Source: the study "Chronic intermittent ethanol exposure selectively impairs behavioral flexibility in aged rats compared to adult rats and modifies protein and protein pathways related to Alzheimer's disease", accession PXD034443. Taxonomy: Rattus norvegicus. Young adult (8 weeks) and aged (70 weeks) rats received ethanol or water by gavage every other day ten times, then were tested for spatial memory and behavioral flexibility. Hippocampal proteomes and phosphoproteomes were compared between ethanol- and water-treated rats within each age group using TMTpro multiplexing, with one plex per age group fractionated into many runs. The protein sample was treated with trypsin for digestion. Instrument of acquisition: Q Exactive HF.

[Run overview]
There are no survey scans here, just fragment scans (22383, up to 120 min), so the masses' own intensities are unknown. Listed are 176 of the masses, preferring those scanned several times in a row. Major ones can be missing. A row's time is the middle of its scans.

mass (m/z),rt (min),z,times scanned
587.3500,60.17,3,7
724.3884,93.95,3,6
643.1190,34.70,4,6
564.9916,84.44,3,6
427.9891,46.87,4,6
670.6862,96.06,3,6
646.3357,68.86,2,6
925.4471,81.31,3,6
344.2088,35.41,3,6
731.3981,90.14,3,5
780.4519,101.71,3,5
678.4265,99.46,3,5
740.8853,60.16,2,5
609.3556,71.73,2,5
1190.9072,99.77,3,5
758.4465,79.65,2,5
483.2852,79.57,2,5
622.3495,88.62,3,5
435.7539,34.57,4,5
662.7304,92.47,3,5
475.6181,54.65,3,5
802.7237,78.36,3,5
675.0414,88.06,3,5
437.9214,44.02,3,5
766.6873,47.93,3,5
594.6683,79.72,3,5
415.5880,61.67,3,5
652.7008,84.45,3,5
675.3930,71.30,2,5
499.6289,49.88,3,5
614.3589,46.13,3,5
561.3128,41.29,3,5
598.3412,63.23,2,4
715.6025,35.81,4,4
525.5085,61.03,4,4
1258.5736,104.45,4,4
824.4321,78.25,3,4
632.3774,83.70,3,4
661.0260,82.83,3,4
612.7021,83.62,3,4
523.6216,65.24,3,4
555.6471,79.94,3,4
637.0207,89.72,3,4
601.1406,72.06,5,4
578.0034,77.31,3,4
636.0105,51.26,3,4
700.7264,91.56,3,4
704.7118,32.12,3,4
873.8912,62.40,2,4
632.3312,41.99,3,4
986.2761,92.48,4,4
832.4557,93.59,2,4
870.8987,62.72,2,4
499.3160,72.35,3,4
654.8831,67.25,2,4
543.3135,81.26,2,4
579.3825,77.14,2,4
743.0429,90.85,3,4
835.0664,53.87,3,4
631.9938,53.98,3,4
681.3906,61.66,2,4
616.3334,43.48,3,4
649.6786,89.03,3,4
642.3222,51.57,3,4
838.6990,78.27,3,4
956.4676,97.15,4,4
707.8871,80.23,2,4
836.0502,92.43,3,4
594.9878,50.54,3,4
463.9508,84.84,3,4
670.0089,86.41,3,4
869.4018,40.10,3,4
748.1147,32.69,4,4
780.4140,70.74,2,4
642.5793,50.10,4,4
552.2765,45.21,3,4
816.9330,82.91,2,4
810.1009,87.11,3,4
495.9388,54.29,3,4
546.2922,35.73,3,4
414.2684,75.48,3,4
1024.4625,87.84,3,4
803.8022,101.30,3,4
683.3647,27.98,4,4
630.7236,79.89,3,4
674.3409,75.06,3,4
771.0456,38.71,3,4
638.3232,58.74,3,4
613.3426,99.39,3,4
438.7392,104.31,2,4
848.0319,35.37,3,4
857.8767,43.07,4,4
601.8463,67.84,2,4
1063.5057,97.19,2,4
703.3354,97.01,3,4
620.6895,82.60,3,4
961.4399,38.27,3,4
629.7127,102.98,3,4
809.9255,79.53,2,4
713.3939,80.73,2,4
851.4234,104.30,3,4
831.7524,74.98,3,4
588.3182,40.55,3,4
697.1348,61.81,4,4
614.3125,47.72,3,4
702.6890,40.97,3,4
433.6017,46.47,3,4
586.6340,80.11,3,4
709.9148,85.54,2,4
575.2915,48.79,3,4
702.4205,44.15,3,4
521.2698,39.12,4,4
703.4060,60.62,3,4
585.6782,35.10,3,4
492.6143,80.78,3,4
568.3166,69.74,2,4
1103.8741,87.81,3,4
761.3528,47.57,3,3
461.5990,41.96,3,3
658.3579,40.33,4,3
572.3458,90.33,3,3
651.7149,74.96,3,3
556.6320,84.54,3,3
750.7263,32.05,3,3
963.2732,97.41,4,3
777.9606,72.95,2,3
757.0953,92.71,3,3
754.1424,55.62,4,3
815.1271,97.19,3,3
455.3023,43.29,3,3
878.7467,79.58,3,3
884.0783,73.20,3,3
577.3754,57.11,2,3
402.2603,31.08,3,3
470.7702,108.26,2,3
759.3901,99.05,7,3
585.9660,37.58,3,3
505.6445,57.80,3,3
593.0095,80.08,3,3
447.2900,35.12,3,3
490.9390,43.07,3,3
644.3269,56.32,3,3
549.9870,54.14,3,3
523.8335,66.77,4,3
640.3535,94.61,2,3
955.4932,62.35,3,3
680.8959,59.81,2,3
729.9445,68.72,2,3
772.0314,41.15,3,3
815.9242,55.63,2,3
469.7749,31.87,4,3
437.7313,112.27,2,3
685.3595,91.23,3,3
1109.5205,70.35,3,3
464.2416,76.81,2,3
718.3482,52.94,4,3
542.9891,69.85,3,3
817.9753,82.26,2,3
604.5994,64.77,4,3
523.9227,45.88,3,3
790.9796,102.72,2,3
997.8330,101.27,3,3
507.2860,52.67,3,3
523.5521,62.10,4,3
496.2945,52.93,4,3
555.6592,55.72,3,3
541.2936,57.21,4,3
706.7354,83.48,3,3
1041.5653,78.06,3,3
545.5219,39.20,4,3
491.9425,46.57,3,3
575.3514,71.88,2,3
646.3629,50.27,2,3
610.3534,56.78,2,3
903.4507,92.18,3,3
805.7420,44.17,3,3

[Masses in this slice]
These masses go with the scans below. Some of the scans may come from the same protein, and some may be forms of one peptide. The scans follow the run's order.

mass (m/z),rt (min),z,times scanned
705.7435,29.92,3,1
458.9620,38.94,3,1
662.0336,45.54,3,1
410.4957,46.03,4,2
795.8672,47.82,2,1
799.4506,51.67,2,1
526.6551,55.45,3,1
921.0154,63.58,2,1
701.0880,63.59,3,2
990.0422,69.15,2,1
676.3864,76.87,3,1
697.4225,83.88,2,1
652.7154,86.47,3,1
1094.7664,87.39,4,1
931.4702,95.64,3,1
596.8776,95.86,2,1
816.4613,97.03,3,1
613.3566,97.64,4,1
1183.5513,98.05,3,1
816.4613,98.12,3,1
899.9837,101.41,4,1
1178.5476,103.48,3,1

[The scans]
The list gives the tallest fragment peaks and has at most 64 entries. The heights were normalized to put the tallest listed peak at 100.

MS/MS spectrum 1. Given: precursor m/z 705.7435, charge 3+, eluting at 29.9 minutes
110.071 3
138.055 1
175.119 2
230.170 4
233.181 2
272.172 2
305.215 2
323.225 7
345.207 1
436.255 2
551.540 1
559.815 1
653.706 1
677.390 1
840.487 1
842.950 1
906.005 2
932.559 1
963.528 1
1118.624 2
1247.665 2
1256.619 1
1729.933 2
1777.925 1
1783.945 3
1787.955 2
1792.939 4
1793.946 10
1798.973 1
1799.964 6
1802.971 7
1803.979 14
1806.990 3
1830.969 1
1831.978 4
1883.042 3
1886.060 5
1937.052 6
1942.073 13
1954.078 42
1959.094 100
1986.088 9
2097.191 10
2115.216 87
Assigned peaks: 175.119 [y1+], 272.172 [y2+], 305.215 [whole tag], 436.255 [b1+], 559.815 [y7++], 840.487 [y9++], 932.559 [y5+], 1118.624 [y7+], 1247.665 [y8+], 2115.216 [p+]
Candidate peptides:
* [TMTpro]-MK[TMTpro]EGENNK[TMTpro]PR (prob. 0.90)

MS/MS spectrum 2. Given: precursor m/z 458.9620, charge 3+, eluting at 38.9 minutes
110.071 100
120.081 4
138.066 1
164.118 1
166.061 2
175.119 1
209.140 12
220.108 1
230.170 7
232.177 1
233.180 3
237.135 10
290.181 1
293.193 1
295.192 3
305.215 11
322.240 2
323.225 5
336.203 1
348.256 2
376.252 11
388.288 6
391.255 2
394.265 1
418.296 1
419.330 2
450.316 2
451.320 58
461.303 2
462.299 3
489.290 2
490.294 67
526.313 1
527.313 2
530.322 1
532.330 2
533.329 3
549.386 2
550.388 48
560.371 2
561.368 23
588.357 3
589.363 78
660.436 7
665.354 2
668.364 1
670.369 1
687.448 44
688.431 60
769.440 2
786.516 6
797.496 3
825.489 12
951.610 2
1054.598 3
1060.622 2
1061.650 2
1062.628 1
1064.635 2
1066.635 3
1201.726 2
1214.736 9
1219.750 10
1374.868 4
Assigned peaks: 110.071 [immonium H], 209.140 [int VH-CO], 237.135 [int VH], 305.215 [whole tag], 336.203 [int VVH], 348.256 [a1+], 376.252 [b1+], 451.320 [y1+], 462.299 [a2+], 490.294 [b2+], 550.388 [y2+], 561.368 [a3+], 589.363 [b3+], 660.436 [a4+], 687.448 [y3+], 688.431 [b4+], 786.516 [y4+], 797.496 [a5+], 825.489 [b5+], 1374.868 [p+]
Candidate peptides:
* [TMTpro]-ANVVHVK[TMTpro] (prob. 0.99)

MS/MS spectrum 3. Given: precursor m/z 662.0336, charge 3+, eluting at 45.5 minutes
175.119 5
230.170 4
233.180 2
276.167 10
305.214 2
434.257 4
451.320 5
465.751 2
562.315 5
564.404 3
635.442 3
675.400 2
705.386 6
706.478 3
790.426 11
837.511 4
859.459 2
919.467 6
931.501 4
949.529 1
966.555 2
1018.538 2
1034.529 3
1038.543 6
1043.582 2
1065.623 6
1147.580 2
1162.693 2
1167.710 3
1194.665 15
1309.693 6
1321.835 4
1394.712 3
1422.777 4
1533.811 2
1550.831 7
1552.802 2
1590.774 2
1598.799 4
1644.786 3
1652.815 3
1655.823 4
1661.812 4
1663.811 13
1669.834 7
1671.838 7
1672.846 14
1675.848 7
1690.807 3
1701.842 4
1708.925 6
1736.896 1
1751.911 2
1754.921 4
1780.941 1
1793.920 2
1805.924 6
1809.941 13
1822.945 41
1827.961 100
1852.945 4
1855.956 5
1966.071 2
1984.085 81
Assigned peaks: 175.119 [y1+], 276.167 [y2+], 305.214 [whole tag], 434.257 [b1+], 562.315 [b2+], 675.400 [b3+], 790.426 [b4+], 837.511 [y4+], 919.467 [b5+], 949.529 [y5-NH3+], 966.555 [y5+], 1018.538 [b6+], 1065.623 [y6+], 1147.580 [b7+], 1194.665 [y7+], 1309.693 [y8+], 1422.777 [y9+], 1533.811 [y10-NH3+], 1550.831 [y10+], 1708.925 [b9+], 1984.085 [p+]
Candidate peptides:
* [TMTpro]-EQLDEVEK[TMTpro]ETR (prob. 0.99)

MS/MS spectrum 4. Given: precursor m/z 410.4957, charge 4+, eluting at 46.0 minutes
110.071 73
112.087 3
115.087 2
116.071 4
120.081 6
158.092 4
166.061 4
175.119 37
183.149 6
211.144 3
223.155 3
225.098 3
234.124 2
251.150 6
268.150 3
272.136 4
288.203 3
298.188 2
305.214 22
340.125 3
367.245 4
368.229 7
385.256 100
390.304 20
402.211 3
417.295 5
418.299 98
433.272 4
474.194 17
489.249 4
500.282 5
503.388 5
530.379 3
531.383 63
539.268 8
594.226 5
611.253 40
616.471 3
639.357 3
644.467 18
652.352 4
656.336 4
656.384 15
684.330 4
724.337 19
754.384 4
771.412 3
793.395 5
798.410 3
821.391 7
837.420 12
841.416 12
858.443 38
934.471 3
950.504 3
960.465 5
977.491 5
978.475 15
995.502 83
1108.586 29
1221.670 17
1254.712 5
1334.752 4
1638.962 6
Assigned peaks: 110.071 [immonium H], 112.087 [immonium R-NH3], 158.092 [y1-NH3+], 175.119 [y1+], 183.149 [int PI-CO], 211.144 [int PI], 223.155 [int LH-CO], 225.098 [int HS], 251.150 [int LH], 272.136 [int DR], 288.203 [y2+], 305.214 [whole tag], 340.125 [int HSD], 367.245 [y3-H2O+], 368.229 [y3-NH3+], 385.256 [y3+], 390.304 [a1+], 418.299 [b1+], 474.194 [int SDRD], 489.249 [y8-H2O++], 500.282 [y4+], 503.388 [a2+], 531.383 [b2+], 616.471 [a3+], 639.357 [y5-NH3+], 644.467 [b3+], 656.384 [y5+], 754.384 [y6-NH3+], 771.412 [y6+], 841.416 [y7-NH3+], 858.443 [y7+], 977.491 [y8-H2O+], 978.475 [y8-NH3+], 995.502 [y8+], 1108.586 [y9+], 1221.670 [y10+], 1254.712 [b8+], 1638.962 [p+]
Candidate peptides:
* [TMTpro]-LLLHSDRDPIR (prob. 0.99)

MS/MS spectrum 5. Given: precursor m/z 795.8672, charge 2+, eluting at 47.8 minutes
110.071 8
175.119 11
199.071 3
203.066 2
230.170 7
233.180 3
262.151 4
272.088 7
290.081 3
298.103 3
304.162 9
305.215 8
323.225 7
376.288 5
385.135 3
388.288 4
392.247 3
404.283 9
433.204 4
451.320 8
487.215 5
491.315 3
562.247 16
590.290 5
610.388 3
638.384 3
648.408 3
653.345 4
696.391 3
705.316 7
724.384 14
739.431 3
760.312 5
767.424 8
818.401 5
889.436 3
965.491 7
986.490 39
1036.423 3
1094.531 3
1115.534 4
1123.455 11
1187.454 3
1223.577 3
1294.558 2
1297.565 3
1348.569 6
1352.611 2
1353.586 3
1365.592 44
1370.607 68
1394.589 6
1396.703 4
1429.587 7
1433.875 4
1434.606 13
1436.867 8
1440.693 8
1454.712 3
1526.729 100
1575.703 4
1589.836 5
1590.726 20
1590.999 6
Assigned peaks: 175.119 [y1+], 304.162 [y2+], 305.215 [whole tag], 376.288 [a1+], 404.283 [b1+], 433.204 [y3+], 491.315 [b2+], 562.247 [y4+], 610.388 [a3+], 638.384 [b3+], 739.431 [a4+], 760.312 [y6-CH4SO+], 767.424 [b4+], 965.491 [b6-CH4SO+], 1036.423 [y8-CH4SO+], 1094.531 [b7-CH4SO+], 1123.455 [y9-CH4SO+], 1187.454 [y9+], 1223.577 [b8-CH4SO+], 1352.611 [b9-CH4SO+], 1590.726 [p+]
Candidate peptides:
* [TMTpro]-VSFEM[Oxidation]DEEER (prob. 0.90)

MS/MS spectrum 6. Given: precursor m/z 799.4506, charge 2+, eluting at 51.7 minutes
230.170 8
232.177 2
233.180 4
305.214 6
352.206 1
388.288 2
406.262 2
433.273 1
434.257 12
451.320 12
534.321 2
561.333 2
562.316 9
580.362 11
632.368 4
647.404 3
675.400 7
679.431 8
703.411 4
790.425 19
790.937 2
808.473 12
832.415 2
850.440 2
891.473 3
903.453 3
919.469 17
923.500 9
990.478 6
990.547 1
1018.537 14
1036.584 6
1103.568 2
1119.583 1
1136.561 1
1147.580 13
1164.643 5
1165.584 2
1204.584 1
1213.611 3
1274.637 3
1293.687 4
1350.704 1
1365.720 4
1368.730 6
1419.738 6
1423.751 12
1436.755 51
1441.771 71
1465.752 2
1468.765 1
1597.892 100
Relative to scan 3, this peptide measures about 386.19 Da lighter. Shared peaks include scan 3's b1+, b2+, b3+, b4+, b5+, b6+ and b7+. Shifted by that mass: scan 3's y4+ to 451.320 (y1+ here), y5+ to 580.362 (y2+ here), y6+ to 679.431 (y3+ here), y7+ to 808.473 (y4+ here), y8+ to 923.500 (y5+ here).
Assigned peaks: 305.214 [whole tag], 406.262 [a1+], 434.257 [b1+], 451.320 [y1+], 534.321 [a2+], 562.316 [b2+], 580.362 [y2+], 647.404 [a3+], 675.400 [b3+], 679.431 [y3+], 790.425 [b4+], 790.937 [p-NH3++], 808.473 [y4+], 891.473 [a5+], 919.469 [b5+], 923.500 [y5+], 990.547 [a6+], 1018.537 [b6+], 1036.584 [y6+], 1119.583 [a7+], 1147.580 [b7+], 1164.643 [y7+], 1597.892 [p+]
Candidate peptides:
* [TMTpro]-EQLDEVEK[TMTpro] (prob. 0.99)
Probable co-eluting peptide: [TMTpro]-QQAAM[Oxidation]GSQGNLSAEVEQATR (3+), giving 561.333 [b2+], 632.368 [b3+], 832.415 [y7+], 850.440 [b5+], 903.453 [y8+], 990.478 [y9+], 1103.568 [y10+], 1274.637 [y12+]

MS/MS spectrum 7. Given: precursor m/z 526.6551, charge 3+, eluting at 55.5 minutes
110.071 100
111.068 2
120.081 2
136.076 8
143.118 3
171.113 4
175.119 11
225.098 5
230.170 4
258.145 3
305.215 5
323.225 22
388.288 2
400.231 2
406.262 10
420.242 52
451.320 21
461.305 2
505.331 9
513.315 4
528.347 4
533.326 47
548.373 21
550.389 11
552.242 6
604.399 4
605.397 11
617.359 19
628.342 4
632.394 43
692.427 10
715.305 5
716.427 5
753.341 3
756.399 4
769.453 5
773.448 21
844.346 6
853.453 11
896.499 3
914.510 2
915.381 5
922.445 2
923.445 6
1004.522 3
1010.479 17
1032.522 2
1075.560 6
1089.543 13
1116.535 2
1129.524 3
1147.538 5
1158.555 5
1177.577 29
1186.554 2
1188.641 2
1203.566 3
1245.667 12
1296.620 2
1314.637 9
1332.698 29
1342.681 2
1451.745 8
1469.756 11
Assigned peaks: 305.215 [whole tag], 406.262 [b1+], 451.320 [y1+], 548.373 [y2+], 605.397 [y3+], 617.359 [b3+], 692.427 [y4+], 716.427 [b4+], 773.448 [b5+]
Candidate peptides:
* [TMTpro]-TPNVGISGPK[TMTpro] (prob. 0.99)

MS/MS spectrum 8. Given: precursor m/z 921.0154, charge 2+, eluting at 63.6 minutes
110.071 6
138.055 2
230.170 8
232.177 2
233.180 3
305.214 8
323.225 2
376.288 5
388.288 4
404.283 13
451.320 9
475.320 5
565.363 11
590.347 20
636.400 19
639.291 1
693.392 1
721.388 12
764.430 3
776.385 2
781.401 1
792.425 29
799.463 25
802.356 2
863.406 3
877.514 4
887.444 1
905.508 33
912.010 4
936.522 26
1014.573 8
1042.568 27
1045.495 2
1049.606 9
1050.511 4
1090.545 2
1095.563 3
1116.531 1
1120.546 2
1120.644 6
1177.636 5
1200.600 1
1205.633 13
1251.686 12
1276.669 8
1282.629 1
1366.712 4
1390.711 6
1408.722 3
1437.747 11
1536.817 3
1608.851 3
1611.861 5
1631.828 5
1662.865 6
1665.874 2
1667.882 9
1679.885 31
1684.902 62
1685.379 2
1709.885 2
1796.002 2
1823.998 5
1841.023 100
Assigned peaks: 110.071 [immonium H], 305.214 [whole tag], 376.288 [a1+], 404.283 [b1+], 451.320 [y1+], 475.320 [b2+], 565.363 [y2+], 590.347 [b3+], 636.400 [y3+], 693.392 [a4+], 721.388 [b4+], 764.430 [a5+], 792.425 [b5+], 799.463 [y4+], 877.514 [a6+], 905.508 [b6+], 912.010 [p-H2O++], 936.522 [y5+], 1014.573 [a7+], 1042.568 [b7+], 1049.606 [y6+], 1120.644 [y7+], 1177.636 [a8+], 1205.633 [b8+], 1251.686 [y8+], 1276.669 [b9+], 1366.712 [y9+], 1390.711 [b10+], 1437.747 [y10+], 1841.023 [p+]
Candidate peptides:
* [TMTpro]-VADMALHYANK[TMTpro] (prob. 0.99)

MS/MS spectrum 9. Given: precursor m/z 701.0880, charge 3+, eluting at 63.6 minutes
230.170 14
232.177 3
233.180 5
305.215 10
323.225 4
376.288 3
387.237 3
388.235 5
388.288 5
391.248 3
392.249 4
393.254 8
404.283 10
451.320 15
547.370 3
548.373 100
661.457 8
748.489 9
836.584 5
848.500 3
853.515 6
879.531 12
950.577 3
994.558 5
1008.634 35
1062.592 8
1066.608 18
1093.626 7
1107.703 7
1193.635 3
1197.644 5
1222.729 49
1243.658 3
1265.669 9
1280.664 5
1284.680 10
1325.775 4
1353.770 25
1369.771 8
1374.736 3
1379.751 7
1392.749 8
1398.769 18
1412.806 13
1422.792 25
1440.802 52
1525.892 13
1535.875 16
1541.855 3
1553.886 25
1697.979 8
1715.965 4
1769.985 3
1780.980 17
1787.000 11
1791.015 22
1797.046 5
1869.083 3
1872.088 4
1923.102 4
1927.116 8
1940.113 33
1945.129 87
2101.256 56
Assigned peaks: 305.215 [whole tag], 376.288 [a1+], 404.283 [b1+], 451.320 [y1+], 548.373 [y2+], 661.457 [y3+], 748.489 [y4+], 836.584 [b2+], 879.531 [y5+], 994.558 [y6+], 1008.634 [b4+], 1093.626 [y7+], 1107.703 [b5+], 1222.729 [b6+], 1265.669 [y9+], 1325.775 [a7+], 1353.770 [b7+], 1412.806 [a8+], 1422.792 [b8-H2O+], 1440.802 [b8+], 1525.892 [a9+], 1535.875 [b9-H2O+], 1553.886 [b9+], 1697.979 [y10+], 2101.256 [p+]
Candidate peptides:
* [TMTpro]-VK[TMTpro]GDVDMSLPK[TMTpro] (prob. 0.99)

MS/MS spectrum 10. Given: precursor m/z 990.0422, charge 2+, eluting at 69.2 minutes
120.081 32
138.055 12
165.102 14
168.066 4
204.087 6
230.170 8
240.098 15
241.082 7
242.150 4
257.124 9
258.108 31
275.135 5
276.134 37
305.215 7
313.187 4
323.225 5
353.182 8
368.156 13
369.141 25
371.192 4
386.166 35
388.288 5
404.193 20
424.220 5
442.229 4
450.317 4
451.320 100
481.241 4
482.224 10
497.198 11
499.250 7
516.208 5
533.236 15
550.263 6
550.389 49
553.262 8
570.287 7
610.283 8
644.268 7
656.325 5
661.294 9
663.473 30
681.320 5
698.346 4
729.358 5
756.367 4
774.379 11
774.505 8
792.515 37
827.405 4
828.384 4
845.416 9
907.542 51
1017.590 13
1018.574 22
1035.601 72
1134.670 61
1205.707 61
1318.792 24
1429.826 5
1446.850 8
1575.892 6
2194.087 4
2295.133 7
Assigned peaks: 120.081 [immonium F], 240.098 [int QE-H2O], 242.150 [int QL], 257.124 [int QQ], 258.108 [int QE], 276.134 [b2+], 305.215 [whole tag], 313.187 [int QLA], 353.182 [int EQL-H2O], 368.156 [int QQE-H2O], 371.192 [int EQL], 386.166 [int QQE], 404.193 [b3+], 442.229 [int EQLA], 451.320 [y1+], 499.250 [int QEQL], 516.208 [b4-NH3+], 533.236 [b4+], 550.389 [y2+], 644.268 [b5-NH3+], 661.294 [b5+], 663.473 [y3+], 756.367 [b6-H2O+], 774.379 [b6+], 774.505 [y4-H2O+], 792.515 [y4+], 827.405 [b7-H2O+], 828.384 [b7-NH3+], 845.416 [b7+], 907.542 [y5+], 1017.590 [y6-H2O+], 1018.574 [y6-NH3+], 1035.601 [y6+], 1134.670 [y7+], 1205.707 [y8+], 1318.792 [y9+], 1429.826 [y10-NH3+], 1446.850 [y10+], 1575.892 [y11+]
Candidate peptides:
* FQQEQLAVQDELVK[TMTpro] (prob. 0.99)

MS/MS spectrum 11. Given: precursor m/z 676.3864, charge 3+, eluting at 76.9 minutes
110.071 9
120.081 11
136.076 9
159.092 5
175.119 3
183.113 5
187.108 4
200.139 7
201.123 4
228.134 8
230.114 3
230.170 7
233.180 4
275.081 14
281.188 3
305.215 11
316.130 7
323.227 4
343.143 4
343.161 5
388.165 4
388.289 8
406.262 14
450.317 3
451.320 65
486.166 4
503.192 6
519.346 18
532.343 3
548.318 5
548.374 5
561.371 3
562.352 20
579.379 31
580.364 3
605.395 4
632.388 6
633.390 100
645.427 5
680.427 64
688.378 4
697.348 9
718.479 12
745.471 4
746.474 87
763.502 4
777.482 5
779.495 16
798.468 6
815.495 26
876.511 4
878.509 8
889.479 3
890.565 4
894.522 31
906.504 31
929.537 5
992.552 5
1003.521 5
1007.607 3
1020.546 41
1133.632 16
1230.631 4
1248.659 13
Assigned peaks: 183.113 [int VT-H2O], 200.139 [int LN-CO], 201.123 [int VT], 228.134 [int LN], 230.114 [int TQ], 275.081 [int C[Carbamidomethyl]N], 305.215 [whole tag], 343.161 [int NID], 388.165 [int NLC[Carbamidomethyl]], 406.262 [b1+], 451.320 [y1+], 503.192 [int C[Carbamidomethyl]NID], 519.346 [b2+], 561.371 [y2-H2O+], 562.352 [y2-NH3+], 579.379 [y2+], 605.395 [a3+], 633.390 [b3+], 680.427 [y3+], 718.479 [a4+], 746.474 [b4+], 779.495 [y4+], 876.511 [y5-H2O+], 878.509 [a5+], 889.479 [b5-NH3+], 894.522 [y5+], 906.504 [b5+], 992.552 [a6+], 1003.521 [b6-NH3+], 1007.607 [y6+], 1020.546 [b6+], 1133.632 [b7+], 1248.659 [b8+]
Candidate peptides:
* [TMTpro]-TLNLC[Carbamidomethyl]NIDVTQK[TMTpro] (prob. 0.99)

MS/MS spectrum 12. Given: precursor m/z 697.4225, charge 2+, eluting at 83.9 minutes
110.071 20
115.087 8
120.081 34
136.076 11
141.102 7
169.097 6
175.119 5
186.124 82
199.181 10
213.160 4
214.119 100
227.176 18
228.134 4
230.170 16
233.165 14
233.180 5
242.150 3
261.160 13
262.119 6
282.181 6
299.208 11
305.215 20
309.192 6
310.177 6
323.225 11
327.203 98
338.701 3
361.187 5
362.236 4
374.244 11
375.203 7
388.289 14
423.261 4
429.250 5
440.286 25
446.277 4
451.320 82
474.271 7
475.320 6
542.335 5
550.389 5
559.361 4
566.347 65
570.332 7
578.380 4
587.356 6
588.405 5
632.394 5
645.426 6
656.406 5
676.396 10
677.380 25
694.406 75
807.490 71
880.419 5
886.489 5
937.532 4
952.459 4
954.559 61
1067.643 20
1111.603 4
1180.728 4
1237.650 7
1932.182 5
Assigned peaks: 120.081 [immonium F], 186.124 [a2+], 199.181 [int LL-CO], 213.160 [int VL], 214.119 [b2+], 227.176 [int LL], 233.165 [int LF-CO], 242.150 [int LQ], 261.160 [int LF], 299.208 [a3+], 305.215 [whole tag], 309.192 [b3-H2O+], 310.177 [b3-NH3+], 327.203 [b3+], 374.244 [int LLF], 423.261 [b4-NH3+], 440.286 [b4+], 451.320 [y1+], 559.361 [a5+], 566.347 [y2+], 570.332 [b5-NH3+], 587.356 [b5+], 676.396 [y3-H2O+], 677.380 [y3-NH3+], 694.406 [y3+], 807.490 [y4+], 937.532 [y5-NH3+], 954.559 [y5+], 1067.643 [y6+], 1180.728 [y7+]
Candidate peptides:
* NVLLFLQDK[TMTpro] (prob. 0.99)

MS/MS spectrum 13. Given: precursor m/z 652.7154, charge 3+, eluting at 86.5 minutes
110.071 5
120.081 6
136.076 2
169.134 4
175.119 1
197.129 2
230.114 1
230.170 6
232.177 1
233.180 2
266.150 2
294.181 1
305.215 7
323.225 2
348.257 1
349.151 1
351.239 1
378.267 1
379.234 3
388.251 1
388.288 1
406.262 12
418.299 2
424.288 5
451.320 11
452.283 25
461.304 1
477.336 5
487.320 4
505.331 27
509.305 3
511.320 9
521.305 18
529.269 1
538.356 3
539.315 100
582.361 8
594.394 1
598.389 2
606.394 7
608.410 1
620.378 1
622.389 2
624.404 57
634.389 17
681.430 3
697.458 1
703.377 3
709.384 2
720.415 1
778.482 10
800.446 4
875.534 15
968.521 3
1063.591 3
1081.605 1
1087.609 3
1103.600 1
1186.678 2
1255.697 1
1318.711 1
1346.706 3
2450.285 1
Assigned peaks: 136.076 [immonium Y], 305.215 [whole tag], 451.320 [y1+], 582.361 [y2+], 681.430 [y3+], 703.377 [b6+], 778.482 [y4+], 875.534 [y5+], 968.521 [b9+], 1063.591 [b10-H2O+], 1081.605 [b10+]
Candidate peptides:
* LQGYQLPPALPPVMK[TMTpro] (prob. 0.90)

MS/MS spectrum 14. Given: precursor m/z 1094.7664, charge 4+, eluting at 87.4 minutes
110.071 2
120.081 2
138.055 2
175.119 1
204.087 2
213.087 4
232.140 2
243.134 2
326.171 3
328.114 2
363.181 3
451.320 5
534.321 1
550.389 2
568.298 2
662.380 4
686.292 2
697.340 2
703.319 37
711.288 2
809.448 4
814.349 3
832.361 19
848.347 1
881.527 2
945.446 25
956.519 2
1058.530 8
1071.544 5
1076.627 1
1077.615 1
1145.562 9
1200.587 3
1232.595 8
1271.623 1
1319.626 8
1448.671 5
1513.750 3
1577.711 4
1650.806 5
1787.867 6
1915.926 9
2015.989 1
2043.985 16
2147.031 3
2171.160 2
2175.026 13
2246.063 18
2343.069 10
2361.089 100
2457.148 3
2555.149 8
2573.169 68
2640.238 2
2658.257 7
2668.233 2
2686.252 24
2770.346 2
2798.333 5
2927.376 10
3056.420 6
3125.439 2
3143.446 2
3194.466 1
Assigned peaks: 110.071 [immonium H], 120.081 [immonium F], 175.119 [y1+], 213.087 [int DP], 232.140 [y2+], 243.134 [int EL], 326.171 [int PDL], 328.114 [int DPD], 363.181 [y3+], 534.321 [b2+], 568.298 [int PDLLE], 662.380 [b3+], 686.292 [y6-NH3+], 697.340 [int PDLLEE], 703.319 [y6+], 809.448 [b4+], 814.349 [y7-H2O+], 832.361 [y7+], 945.446 [y8+], 956.519 [b5+], 1058.530 [y9+], 1071.544 [b6+], 1145.562 [y10+], 1200.587 [b7+], 1232.595 [y11+], 1271.623 [b8+], 1319.626 [y12+], 1448.671 [y13+], 1513.750 [b10+], 1577.711 [y14+], 1650.806 [b11+], 1787.867 [b12+], 1915.926 [b13+], 2015.989 [a14+], 2043.985 [b14+], 2147.031 [a15+], 2175.026 [b15+], 2246.063 [b16+], 2343.069 [b17-H2O+], 2361.089 [b17+], 2555.149 [b19-H2O+], 2573.169 [b19+], 2658.257 [a20+], 2668.233 [b20-H2O+], 2686.252 [b20+]
Candidate peptides:
* [TMTpro]-TQQFFDEAELHHQQMADPDLLEESSSLLEPNEMGR (prob. 0.99)

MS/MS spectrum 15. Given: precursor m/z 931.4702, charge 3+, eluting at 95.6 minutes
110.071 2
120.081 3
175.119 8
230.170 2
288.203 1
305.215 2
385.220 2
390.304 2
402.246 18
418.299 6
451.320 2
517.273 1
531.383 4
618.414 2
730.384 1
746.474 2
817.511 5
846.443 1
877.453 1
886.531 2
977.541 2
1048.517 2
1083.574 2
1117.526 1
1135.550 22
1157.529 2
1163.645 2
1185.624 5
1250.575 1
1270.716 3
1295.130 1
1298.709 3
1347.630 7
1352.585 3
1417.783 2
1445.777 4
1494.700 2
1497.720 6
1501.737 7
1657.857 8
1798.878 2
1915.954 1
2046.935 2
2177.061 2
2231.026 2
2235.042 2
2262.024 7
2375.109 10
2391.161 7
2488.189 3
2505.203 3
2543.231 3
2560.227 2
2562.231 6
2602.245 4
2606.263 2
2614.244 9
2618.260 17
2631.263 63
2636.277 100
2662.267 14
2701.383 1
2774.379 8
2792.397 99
Assigned peaks: nothing assigned
Candidate peptides: no reliable match

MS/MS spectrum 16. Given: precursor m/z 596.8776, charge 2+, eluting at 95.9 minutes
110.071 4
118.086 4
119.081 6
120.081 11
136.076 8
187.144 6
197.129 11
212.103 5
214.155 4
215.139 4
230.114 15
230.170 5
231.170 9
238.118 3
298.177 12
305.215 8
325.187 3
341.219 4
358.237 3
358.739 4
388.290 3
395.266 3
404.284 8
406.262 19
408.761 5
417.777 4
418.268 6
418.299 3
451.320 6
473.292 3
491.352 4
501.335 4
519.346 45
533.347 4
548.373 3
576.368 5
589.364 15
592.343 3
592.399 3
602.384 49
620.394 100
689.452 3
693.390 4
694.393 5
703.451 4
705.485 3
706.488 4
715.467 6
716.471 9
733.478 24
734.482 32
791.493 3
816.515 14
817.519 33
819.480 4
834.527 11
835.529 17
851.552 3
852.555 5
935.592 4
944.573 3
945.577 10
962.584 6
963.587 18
Assigned peaks: 118.086 [y1+], 187.144 [int IT-CO], 197.129 [int IT-H2O], 212.103 [int TQ-H2O], 215.139 [int IT], 230.114 [int TQ], 231.170 [y2+], 305.215 [whole tag], 341.219 [y3-H2O+], 406.262 [b1+], 491.352 [a2+], 501.335 [b2-H2O+], 519.346 [b2+], 592.399 [a3+], 602.384 [b3-H2O+], 620.394 [b3+], 705.485 [a4+], 715.467 [b4-H2O+], 733.478 [b4+], 816.515 [b5-H2O+], 834.527 [b5+], 944.573 [b6-H2O+], 962.584 [b6+]
Candidate peptides:
* [TMTpro]-TITLTQIV (prob. 0.99)

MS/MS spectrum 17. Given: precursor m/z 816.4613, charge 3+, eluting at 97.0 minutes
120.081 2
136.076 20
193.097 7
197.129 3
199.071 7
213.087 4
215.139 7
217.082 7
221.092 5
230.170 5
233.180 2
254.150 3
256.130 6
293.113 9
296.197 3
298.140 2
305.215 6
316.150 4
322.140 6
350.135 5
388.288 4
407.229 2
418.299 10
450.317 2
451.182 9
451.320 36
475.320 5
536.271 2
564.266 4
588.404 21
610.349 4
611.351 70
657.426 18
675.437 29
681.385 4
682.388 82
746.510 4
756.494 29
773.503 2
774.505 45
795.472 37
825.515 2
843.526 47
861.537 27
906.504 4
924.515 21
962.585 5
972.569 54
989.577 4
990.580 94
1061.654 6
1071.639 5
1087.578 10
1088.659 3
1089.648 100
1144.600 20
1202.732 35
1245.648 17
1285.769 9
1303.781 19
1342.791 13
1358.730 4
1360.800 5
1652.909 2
Assigned peaks: 136.076 [immonium Y], 193.097 [int GY-CO], 197.129 [int IT-H2O], 199.071 [int SE-H2O], 215.139 [int IT], 217.082 [int SE], 221.092 [int GY], 293.113 [int YE], 298.140 [int VSE-H2O], 305.215 [whole tag], 316.150 [int VSE], 322.140 [int TGY], 350.135 [int GYE], 418.299 [b1+], 451.182 [int TGYE], 451.320 [y1+], 475.320 [b2+], 588.404 [b3+], 611.351 [y2+], 657.426 [b4-H2O+], 675.437 [b4+], 682.388 [y3+], 746.510 [a5+], 756.494 [b5-H2O+], 774.505 [b5+], 795.472 [y4+], 843.526 [b6-H2O+], 861.537 [b6+], 906.504 [y5-H2O+], 924.515 [y5+], 962.585 [a7+], 972.569 [b7-H2O+], 990.580 [b7+], 1061.654 [a8+], 1071.639 [b8-H2O+], 1087.578 [y6+], 1089.648 [b8+], 1144.600 [y7+], 1202.732 [b9+], 1245.648 [y8+], 1285.769 [b10-H2O+], 1303.781 [b10+], 1342.791 [b11-H2O+], 1358.730 [y9+], 1360.800 [b11+], 1652.909 [b13+]
Candidate peptides:
* [TMTpro]-IGLSVSEVITGYEIAC[Carbamidomethyl]K[TMTpro] (prob. 0.99)

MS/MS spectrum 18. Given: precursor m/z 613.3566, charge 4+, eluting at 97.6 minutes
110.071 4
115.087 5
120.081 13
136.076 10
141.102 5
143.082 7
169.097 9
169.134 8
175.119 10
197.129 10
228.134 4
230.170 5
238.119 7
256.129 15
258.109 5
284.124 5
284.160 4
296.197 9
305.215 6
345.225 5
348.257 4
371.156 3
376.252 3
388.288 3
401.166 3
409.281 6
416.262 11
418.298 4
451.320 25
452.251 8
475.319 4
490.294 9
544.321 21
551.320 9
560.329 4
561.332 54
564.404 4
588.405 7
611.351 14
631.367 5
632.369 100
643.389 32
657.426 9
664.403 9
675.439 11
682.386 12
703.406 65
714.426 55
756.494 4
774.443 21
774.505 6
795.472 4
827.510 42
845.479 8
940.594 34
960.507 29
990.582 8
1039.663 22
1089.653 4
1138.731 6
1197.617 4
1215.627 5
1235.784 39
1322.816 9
Assigned peaks: 136.076 [immonium Y], 305.215 [whole tag], 418.298 [b1+], 451.320 [y1+], 475.319 [b2+], 588.405 [b3+], 611.351 [y2+], 657.426 [b4-H2O+], 675.439 [b4+], 682.386 [y3+], 756.494 [b5-H2O+], 774.505 [b5+], 795.472 [y4+], 990.582 [b7+], 1089.653 [b8+]
Candidate peptides:
* [TMTpro]-IGLSVSEVITGYEIAC[Carbamidomethyl]K[TMTpro] selected as M+3 (prob. 0.90)

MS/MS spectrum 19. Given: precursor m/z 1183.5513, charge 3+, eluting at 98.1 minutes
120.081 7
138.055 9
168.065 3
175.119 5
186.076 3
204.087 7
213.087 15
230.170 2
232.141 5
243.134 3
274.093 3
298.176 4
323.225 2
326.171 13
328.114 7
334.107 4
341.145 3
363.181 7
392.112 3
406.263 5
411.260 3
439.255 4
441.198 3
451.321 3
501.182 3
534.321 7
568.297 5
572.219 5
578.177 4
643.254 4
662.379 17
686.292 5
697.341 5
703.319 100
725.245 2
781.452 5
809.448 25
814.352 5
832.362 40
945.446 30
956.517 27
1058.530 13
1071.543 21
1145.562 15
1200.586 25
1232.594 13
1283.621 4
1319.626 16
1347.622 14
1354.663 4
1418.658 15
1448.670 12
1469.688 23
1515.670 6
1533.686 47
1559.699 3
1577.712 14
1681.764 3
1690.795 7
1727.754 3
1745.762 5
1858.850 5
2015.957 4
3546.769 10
Assigned peaks: 120.081 [immonium F], 175.119 [y1+], 213.087 [int DP], 232.141 [y2+], 243.134 [int LE], 326.171 [int PDL], 328.114 [int DPD], 334.107 [int M[Oxidation]AD], 341.145 [int EPN], 363.181 [y3+], 392.112 [int DEM[Oxidation]], 406.263 [b1+], 439.255 [int PDLL], 441.198 [int DPDL], 534.321 [b2+], 568.297 [int PDLLE], 662.379 [b3+], 686.292 [y6-NH3+], 697.341 [int PDLLEE], 703.319 [y6+], 781.452 [a4+], 809.448 [b4+], 814.352 [y7-H2O+], 832.362 [y7+], 945.446 [y8+], 956.517 [b5+], 1058.530 [y9+], 1071.543 [b6+], 1145.562 [y10+], 1200.586 [b7+], 1232.594 [y11+], 1283.621 [b8-CH4SO+], 1319.626 [y12+], 1347.622 [b8+], 1354.663 [b9-CH4SO+], 1418.658 [b9+], 1448.670 [y13+], 1469.688 [b10-CH4SO+], 1515.670 [b10-H2O+], 1533.686 [b10+], 1559.699 [y14-H2O+], 1577.712 [y14+], 1681.764 [b12-CH4SO+], 1690.795 [y15+], 1727.754 [b12-H2O+], 1745.762 [b12+], 1858.850 [b13+], 2015.957 [y18+]
Candidate peptides:
* [TMTpro]-TQQFFDEM[Oxidation]ADPDLLEESSSLLEPNEMGR (prob. 0.99)

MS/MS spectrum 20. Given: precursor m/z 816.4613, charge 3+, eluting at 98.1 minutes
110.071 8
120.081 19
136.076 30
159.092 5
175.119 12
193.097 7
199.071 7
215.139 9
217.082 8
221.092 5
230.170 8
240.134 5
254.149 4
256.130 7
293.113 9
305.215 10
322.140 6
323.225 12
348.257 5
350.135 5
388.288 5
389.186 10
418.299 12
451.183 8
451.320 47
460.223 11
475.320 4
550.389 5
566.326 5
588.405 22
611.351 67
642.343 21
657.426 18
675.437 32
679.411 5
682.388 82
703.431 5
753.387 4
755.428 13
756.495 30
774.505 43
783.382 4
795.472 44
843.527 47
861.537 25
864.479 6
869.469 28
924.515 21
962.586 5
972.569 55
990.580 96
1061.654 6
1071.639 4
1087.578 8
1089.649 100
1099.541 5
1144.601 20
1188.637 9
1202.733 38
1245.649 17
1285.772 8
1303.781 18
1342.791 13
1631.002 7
The same precursor as scan 17. Shared peaks include that scan's y1+, y2+, y3+, y4+, y5+, y6+, y7+ and y8+.
Assigned peaks: 136.076 [immonium Y], 193.097 [int GY-CO], 199.071 [int SE-H2O], 215.139 [int IT], 217.082 [int SE], 221.092 [int GY], 293.113 [int YE], 305.215 [whole tag], 322.140 [int TGY], 350.135 [int GYE], 418.299 [b1+], 451.183 [int TGYE], 451.320 [y1+], 475.320 [b2+], 588.405 [b3+], 611.351 [y2+], 657.426 [b4-H2O+], 675.437 [b4+], 682.388 [y3+], 756.495 [b5-H2O+], 774.505 [b5+], 795.472 [y4+], 843.527 [b6-H2O+], 861.537 [b6+], 924.515 [y5+], 962.586 [a7+], 972.569 [b7-H2O+], 990.580 [b7+], 1061.654 [a8+], 1071.639 [b8-H2O+], 1087.578 [y6+], 1089.649 [b8+], 1144.601 [y7+], 1202.733 [b9+], 1245.649 [y8+], 1285.772 [b10-H2O+], 1303.781 [b10+], 1342.791 [b11-H2O+]
Candidate peptides:
* [TMTpro]-IGLSVSEVITGYEIAC[Carbamidomethyl]K[TMTpro] (prob. 0.99)

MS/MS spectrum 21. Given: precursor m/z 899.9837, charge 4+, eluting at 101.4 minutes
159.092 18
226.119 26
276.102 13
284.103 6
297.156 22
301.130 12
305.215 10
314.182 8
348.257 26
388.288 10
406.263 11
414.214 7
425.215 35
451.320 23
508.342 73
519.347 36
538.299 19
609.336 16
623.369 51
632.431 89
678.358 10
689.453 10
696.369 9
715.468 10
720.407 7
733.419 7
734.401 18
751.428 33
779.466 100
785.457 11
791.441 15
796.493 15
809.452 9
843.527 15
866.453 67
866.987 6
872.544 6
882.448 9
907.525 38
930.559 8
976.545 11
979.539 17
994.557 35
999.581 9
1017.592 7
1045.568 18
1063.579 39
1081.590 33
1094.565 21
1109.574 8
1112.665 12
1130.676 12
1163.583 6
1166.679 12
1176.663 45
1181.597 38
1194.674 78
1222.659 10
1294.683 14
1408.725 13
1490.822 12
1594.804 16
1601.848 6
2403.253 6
Assigned peaks: 159.092 [immonium W], 226.119 [int PQ], 276.102 [int M[Oxidation]Q], 297.156 [int PQA], 301.130 [int WN], 305.215 [whole tag], 406.263 [b1+], 414.214 [int IWN], 425.215 [y5-NH3++], 451.320 [y1+], 508.342 [y2+], 519.347 [b2+], 538.299 [int PQAQL], 609.336 [int PQAQLA], 623.369 [y3+], 632.431 [b3+], 715.468 [b4-CH4SO+], 733.419 [y4-H2O+], 734.401 [y4-NH3+], 751.428 [y4+], 779.466 [b4+], 843.527 [b5-CH4SO+], 866.453 [y5+], 907.525 [b5+], 930.559 [b6-CH4SO+], 976.545 [b6-H2O+], 979.539 [y6+], 994.557 [b6+], 1017.592 [b7-CH4SO+], 1063.579 [b7-H2O+], 1081.590 [b7+], 1094.565 [y7+], 1130.676 [b8-CH4SO+], 1163.583 [y8-H2O+], 1166.679 [a8+], 1176.663 [b8-H2O+], 1181.597 [y8+], 1194.674 [b8+], 1294.683 [y9+], 1408.725 [y10+], 1490.822 [b11+], 1594.804 [y11+], 1601.848 [b12-NH3+], 2403.253 [y19+]
Candidate peptides:
* [TMTpro]-TILM[Oxidation]QSSLPQAQLASIWNLSDIDQDGK[TMTpro] (prob. 0.99)

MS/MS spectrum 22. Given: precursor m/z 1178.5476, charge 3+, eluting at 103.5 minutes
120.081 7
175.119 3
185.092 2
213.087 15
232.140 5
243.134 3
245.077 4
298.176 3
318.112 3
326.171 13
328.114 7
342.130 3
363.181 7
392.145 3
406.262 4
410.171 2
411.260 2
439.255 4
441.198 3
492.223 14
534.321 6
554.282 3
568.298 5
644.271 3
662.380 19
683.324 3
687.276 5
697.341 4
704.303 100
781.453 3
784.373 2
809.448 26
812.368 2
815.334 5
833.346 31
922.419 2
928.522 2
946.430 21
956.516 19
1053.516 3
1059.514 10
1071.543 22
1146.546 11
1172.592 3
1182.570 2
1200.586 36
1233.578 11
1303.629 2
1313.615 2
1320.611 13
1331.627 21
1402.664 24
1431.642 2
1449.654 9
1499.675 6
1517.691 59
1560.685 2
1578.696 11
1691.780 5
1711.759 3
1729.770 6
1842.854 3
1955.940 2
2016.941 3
Relative to scan 19, the neutral mass is about 15.01 Da lighter. The peaks in common include scan 19's b3+, b4+, b5+, b6+, b7+, y1+, y2+ and y3+.
Assigned peaks: 120.081 [immonium F], 175.119 [y1+], 185.092 [int DP-CO], 213.087 [int DP], 232.140 [y2+], 243.134 [int LE], 245.077 [int DE], 318.112 [int MAD], 326.171 [int PDL], 328.114 [int DPD], 342.130 [int EPN[Deamidated]], 363.181 [y3+], 392.145 [int FDE], 406.262 [b1+], 410.171 [int FFD], 439.255 [int PDLL], 441.198 [int DPDL], 492.223 [y4+], 534.321 [b2+], 568.298 [int PDLLE], 662.380 [b3+], 687.276 [y6-NH3+], 697.341 [int PDLLEE], 704.303 [y6+], 781.453 [a4+], 809.448 [b4+], 815.334 [y7-H2O+], 833.346 [y7+], 928.522 [a5+], 946.430 [y8+], 956.516 [b5+], 1059.514 [y9+], 1071.543 [b6+], 1146.546 [y10+], 1172.592 [a7+], 1182.570 [b7-H2O+], 1200.586 [b7+], 1233.578 [y11+], 1303.629 [a8+], 1313.615 [b8-H2O+], 1320.611 [y12+], 1331.627 [b8+], 1402.664 [b9+], 1431.642 [y13-H2O+], 1449.654 [y13+], 1499.675 [b10-H2O+], 1517.691 [b10+], 1560.685 [y14-H2O+], 1578.696 [y14+], 1691.780 [y15+], 1711.759 [b12-H2O+], 1729.770 [b12+], 1842.854 [b13+], 1955.940 [b14+], 2016.941 [y18+]
Candidate peptides:
* [TMTpro]-TQQFFDEMADPDLLEESSSLLEPN[Deamidated]EMGR (prob. 0.98)

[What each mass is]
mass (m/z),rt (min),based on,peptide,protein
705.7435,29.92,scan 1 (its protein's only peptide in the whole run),[TMTpro]-MK[TMTpro]EGENNK[TMTpro]PR,Cbx5 (rests on one peptide)
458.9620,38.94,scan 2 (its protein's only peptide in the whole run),[TMTpro]-ANVVHVK[TMTpro],Idh3B (rests on one peptide)
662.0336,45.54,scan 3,[TMTpro]-EQLDEVEK[TMTpro]ETR,Itsn1
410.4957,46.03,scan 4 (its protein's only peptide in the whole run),[TMTpro]-LLLHSDRDPIR,Scfd1 (rests on one peptide)
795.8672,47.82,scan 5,[TMTpro]-VSFEM[Oxidation]DEEER,Chchd6
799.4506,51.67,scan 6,[TMTpro]-EQLDEVEK[TMTpro],Itsn1
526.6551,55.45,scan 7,[TMTpro]-TPNVGISGPK[TMTpro],Ahnak
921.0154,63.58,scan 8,[TMTpro]-VADMALHYANK[TMTpro],Cct8
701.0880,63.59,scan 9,[TMTpro]-VK[TMTpro]GDVDMSLPK[TMTpro],Ahnak
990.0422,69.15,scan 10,FQQEQLAVQDELVK[TMTpro],Chchd6
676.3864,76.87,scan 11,[TMTpro]-TLNLC[Carbamidomethyl]NIDVTQK[TMTpro],Atp6v0a1
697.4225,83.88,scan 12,NVLLFLQDK[TMTpro],Atp6ap1
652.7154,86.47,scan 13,LQGYQLPPALPPVMK[TMTpro],Itsn1
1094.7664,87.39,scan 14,[TMTpro]-TQQFFDEAELHHQQMADPDLLEESSSLLEPNEMGR,a variant or close relative of Atp6v0a1
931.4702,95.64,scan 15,unlabelled,-
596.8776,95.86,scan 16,[TMTpro]-TITLTQIV,Atp6ap1
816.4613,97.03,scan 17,[TMTpro]-IGLSVSEVITGYEIAC[Carbamidomethyl]K[TMTpro],Cct8
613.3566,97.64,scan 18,[TMTpro]-IGLSVSEVITGYEIAC[Carbamidomethyl]K[TMTpro] selected as M+3,Cct8
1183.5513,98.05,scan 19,[TMTpro]-TQQFFDEM[Oxidation]ADPDLLEESSSLLEPNEMGR,Atp6v0a1
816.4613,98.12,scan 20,[TMTpro]-IGLSVSEVITGYEIAC[Carbamidomethyl]K[TMTpro],Cct8
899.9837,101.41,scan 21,[TMTpro]-TILM[Oxidation]QSSLPQAQLASIWNLSDIDQDGK[TMTpro],Itsn1
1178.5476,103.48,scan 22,[TMTpro]-TQQFFDEMADPDLLEESSSLLEPN[Deamidated]EMGR,Atp6v0a1

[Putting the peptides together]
- Scans 3, 6, 13 and 21: 4 peptides of Intersectin-1 (Itsn1, Q9WVE9). These scans cover residues 89-103, 247-273 and 583-593 of its 1713 residues.
- Scans 5 and 10: 2 peptides of MICOS complex subunit Mic25 (Chchd6, D4A7N1). These scans cover residues 12-21 and 118-131 of its 261 residues.
- Scans 7 and 9: 2 peptides of AHNAK nucleoprotein (Ahnak, A0ABK0LFP9). These scans cover residues 3248-3258 and 4727-4736 of its 5678 residues.
- Scans 8, 17, 18 and 20: 2 peptides of T-complex protein 1 subunit theta (Cct8, D4ACB8). These scans cover residues 121-137 and 297-307 of its 548 residues.
- Scans 11, 14, 19 and 22: 3 peptides of V-type proton ATPase 116 kDa subunit a 1 (Atp6v0a1, P25286) or of its close relatives.
- Scans 12 and 16: 2 peptides of V-type proton ATPase subunit S1 (Atp6ap1, O54715). These scans cover residues 82-90 and 456-463 of its 463 residues.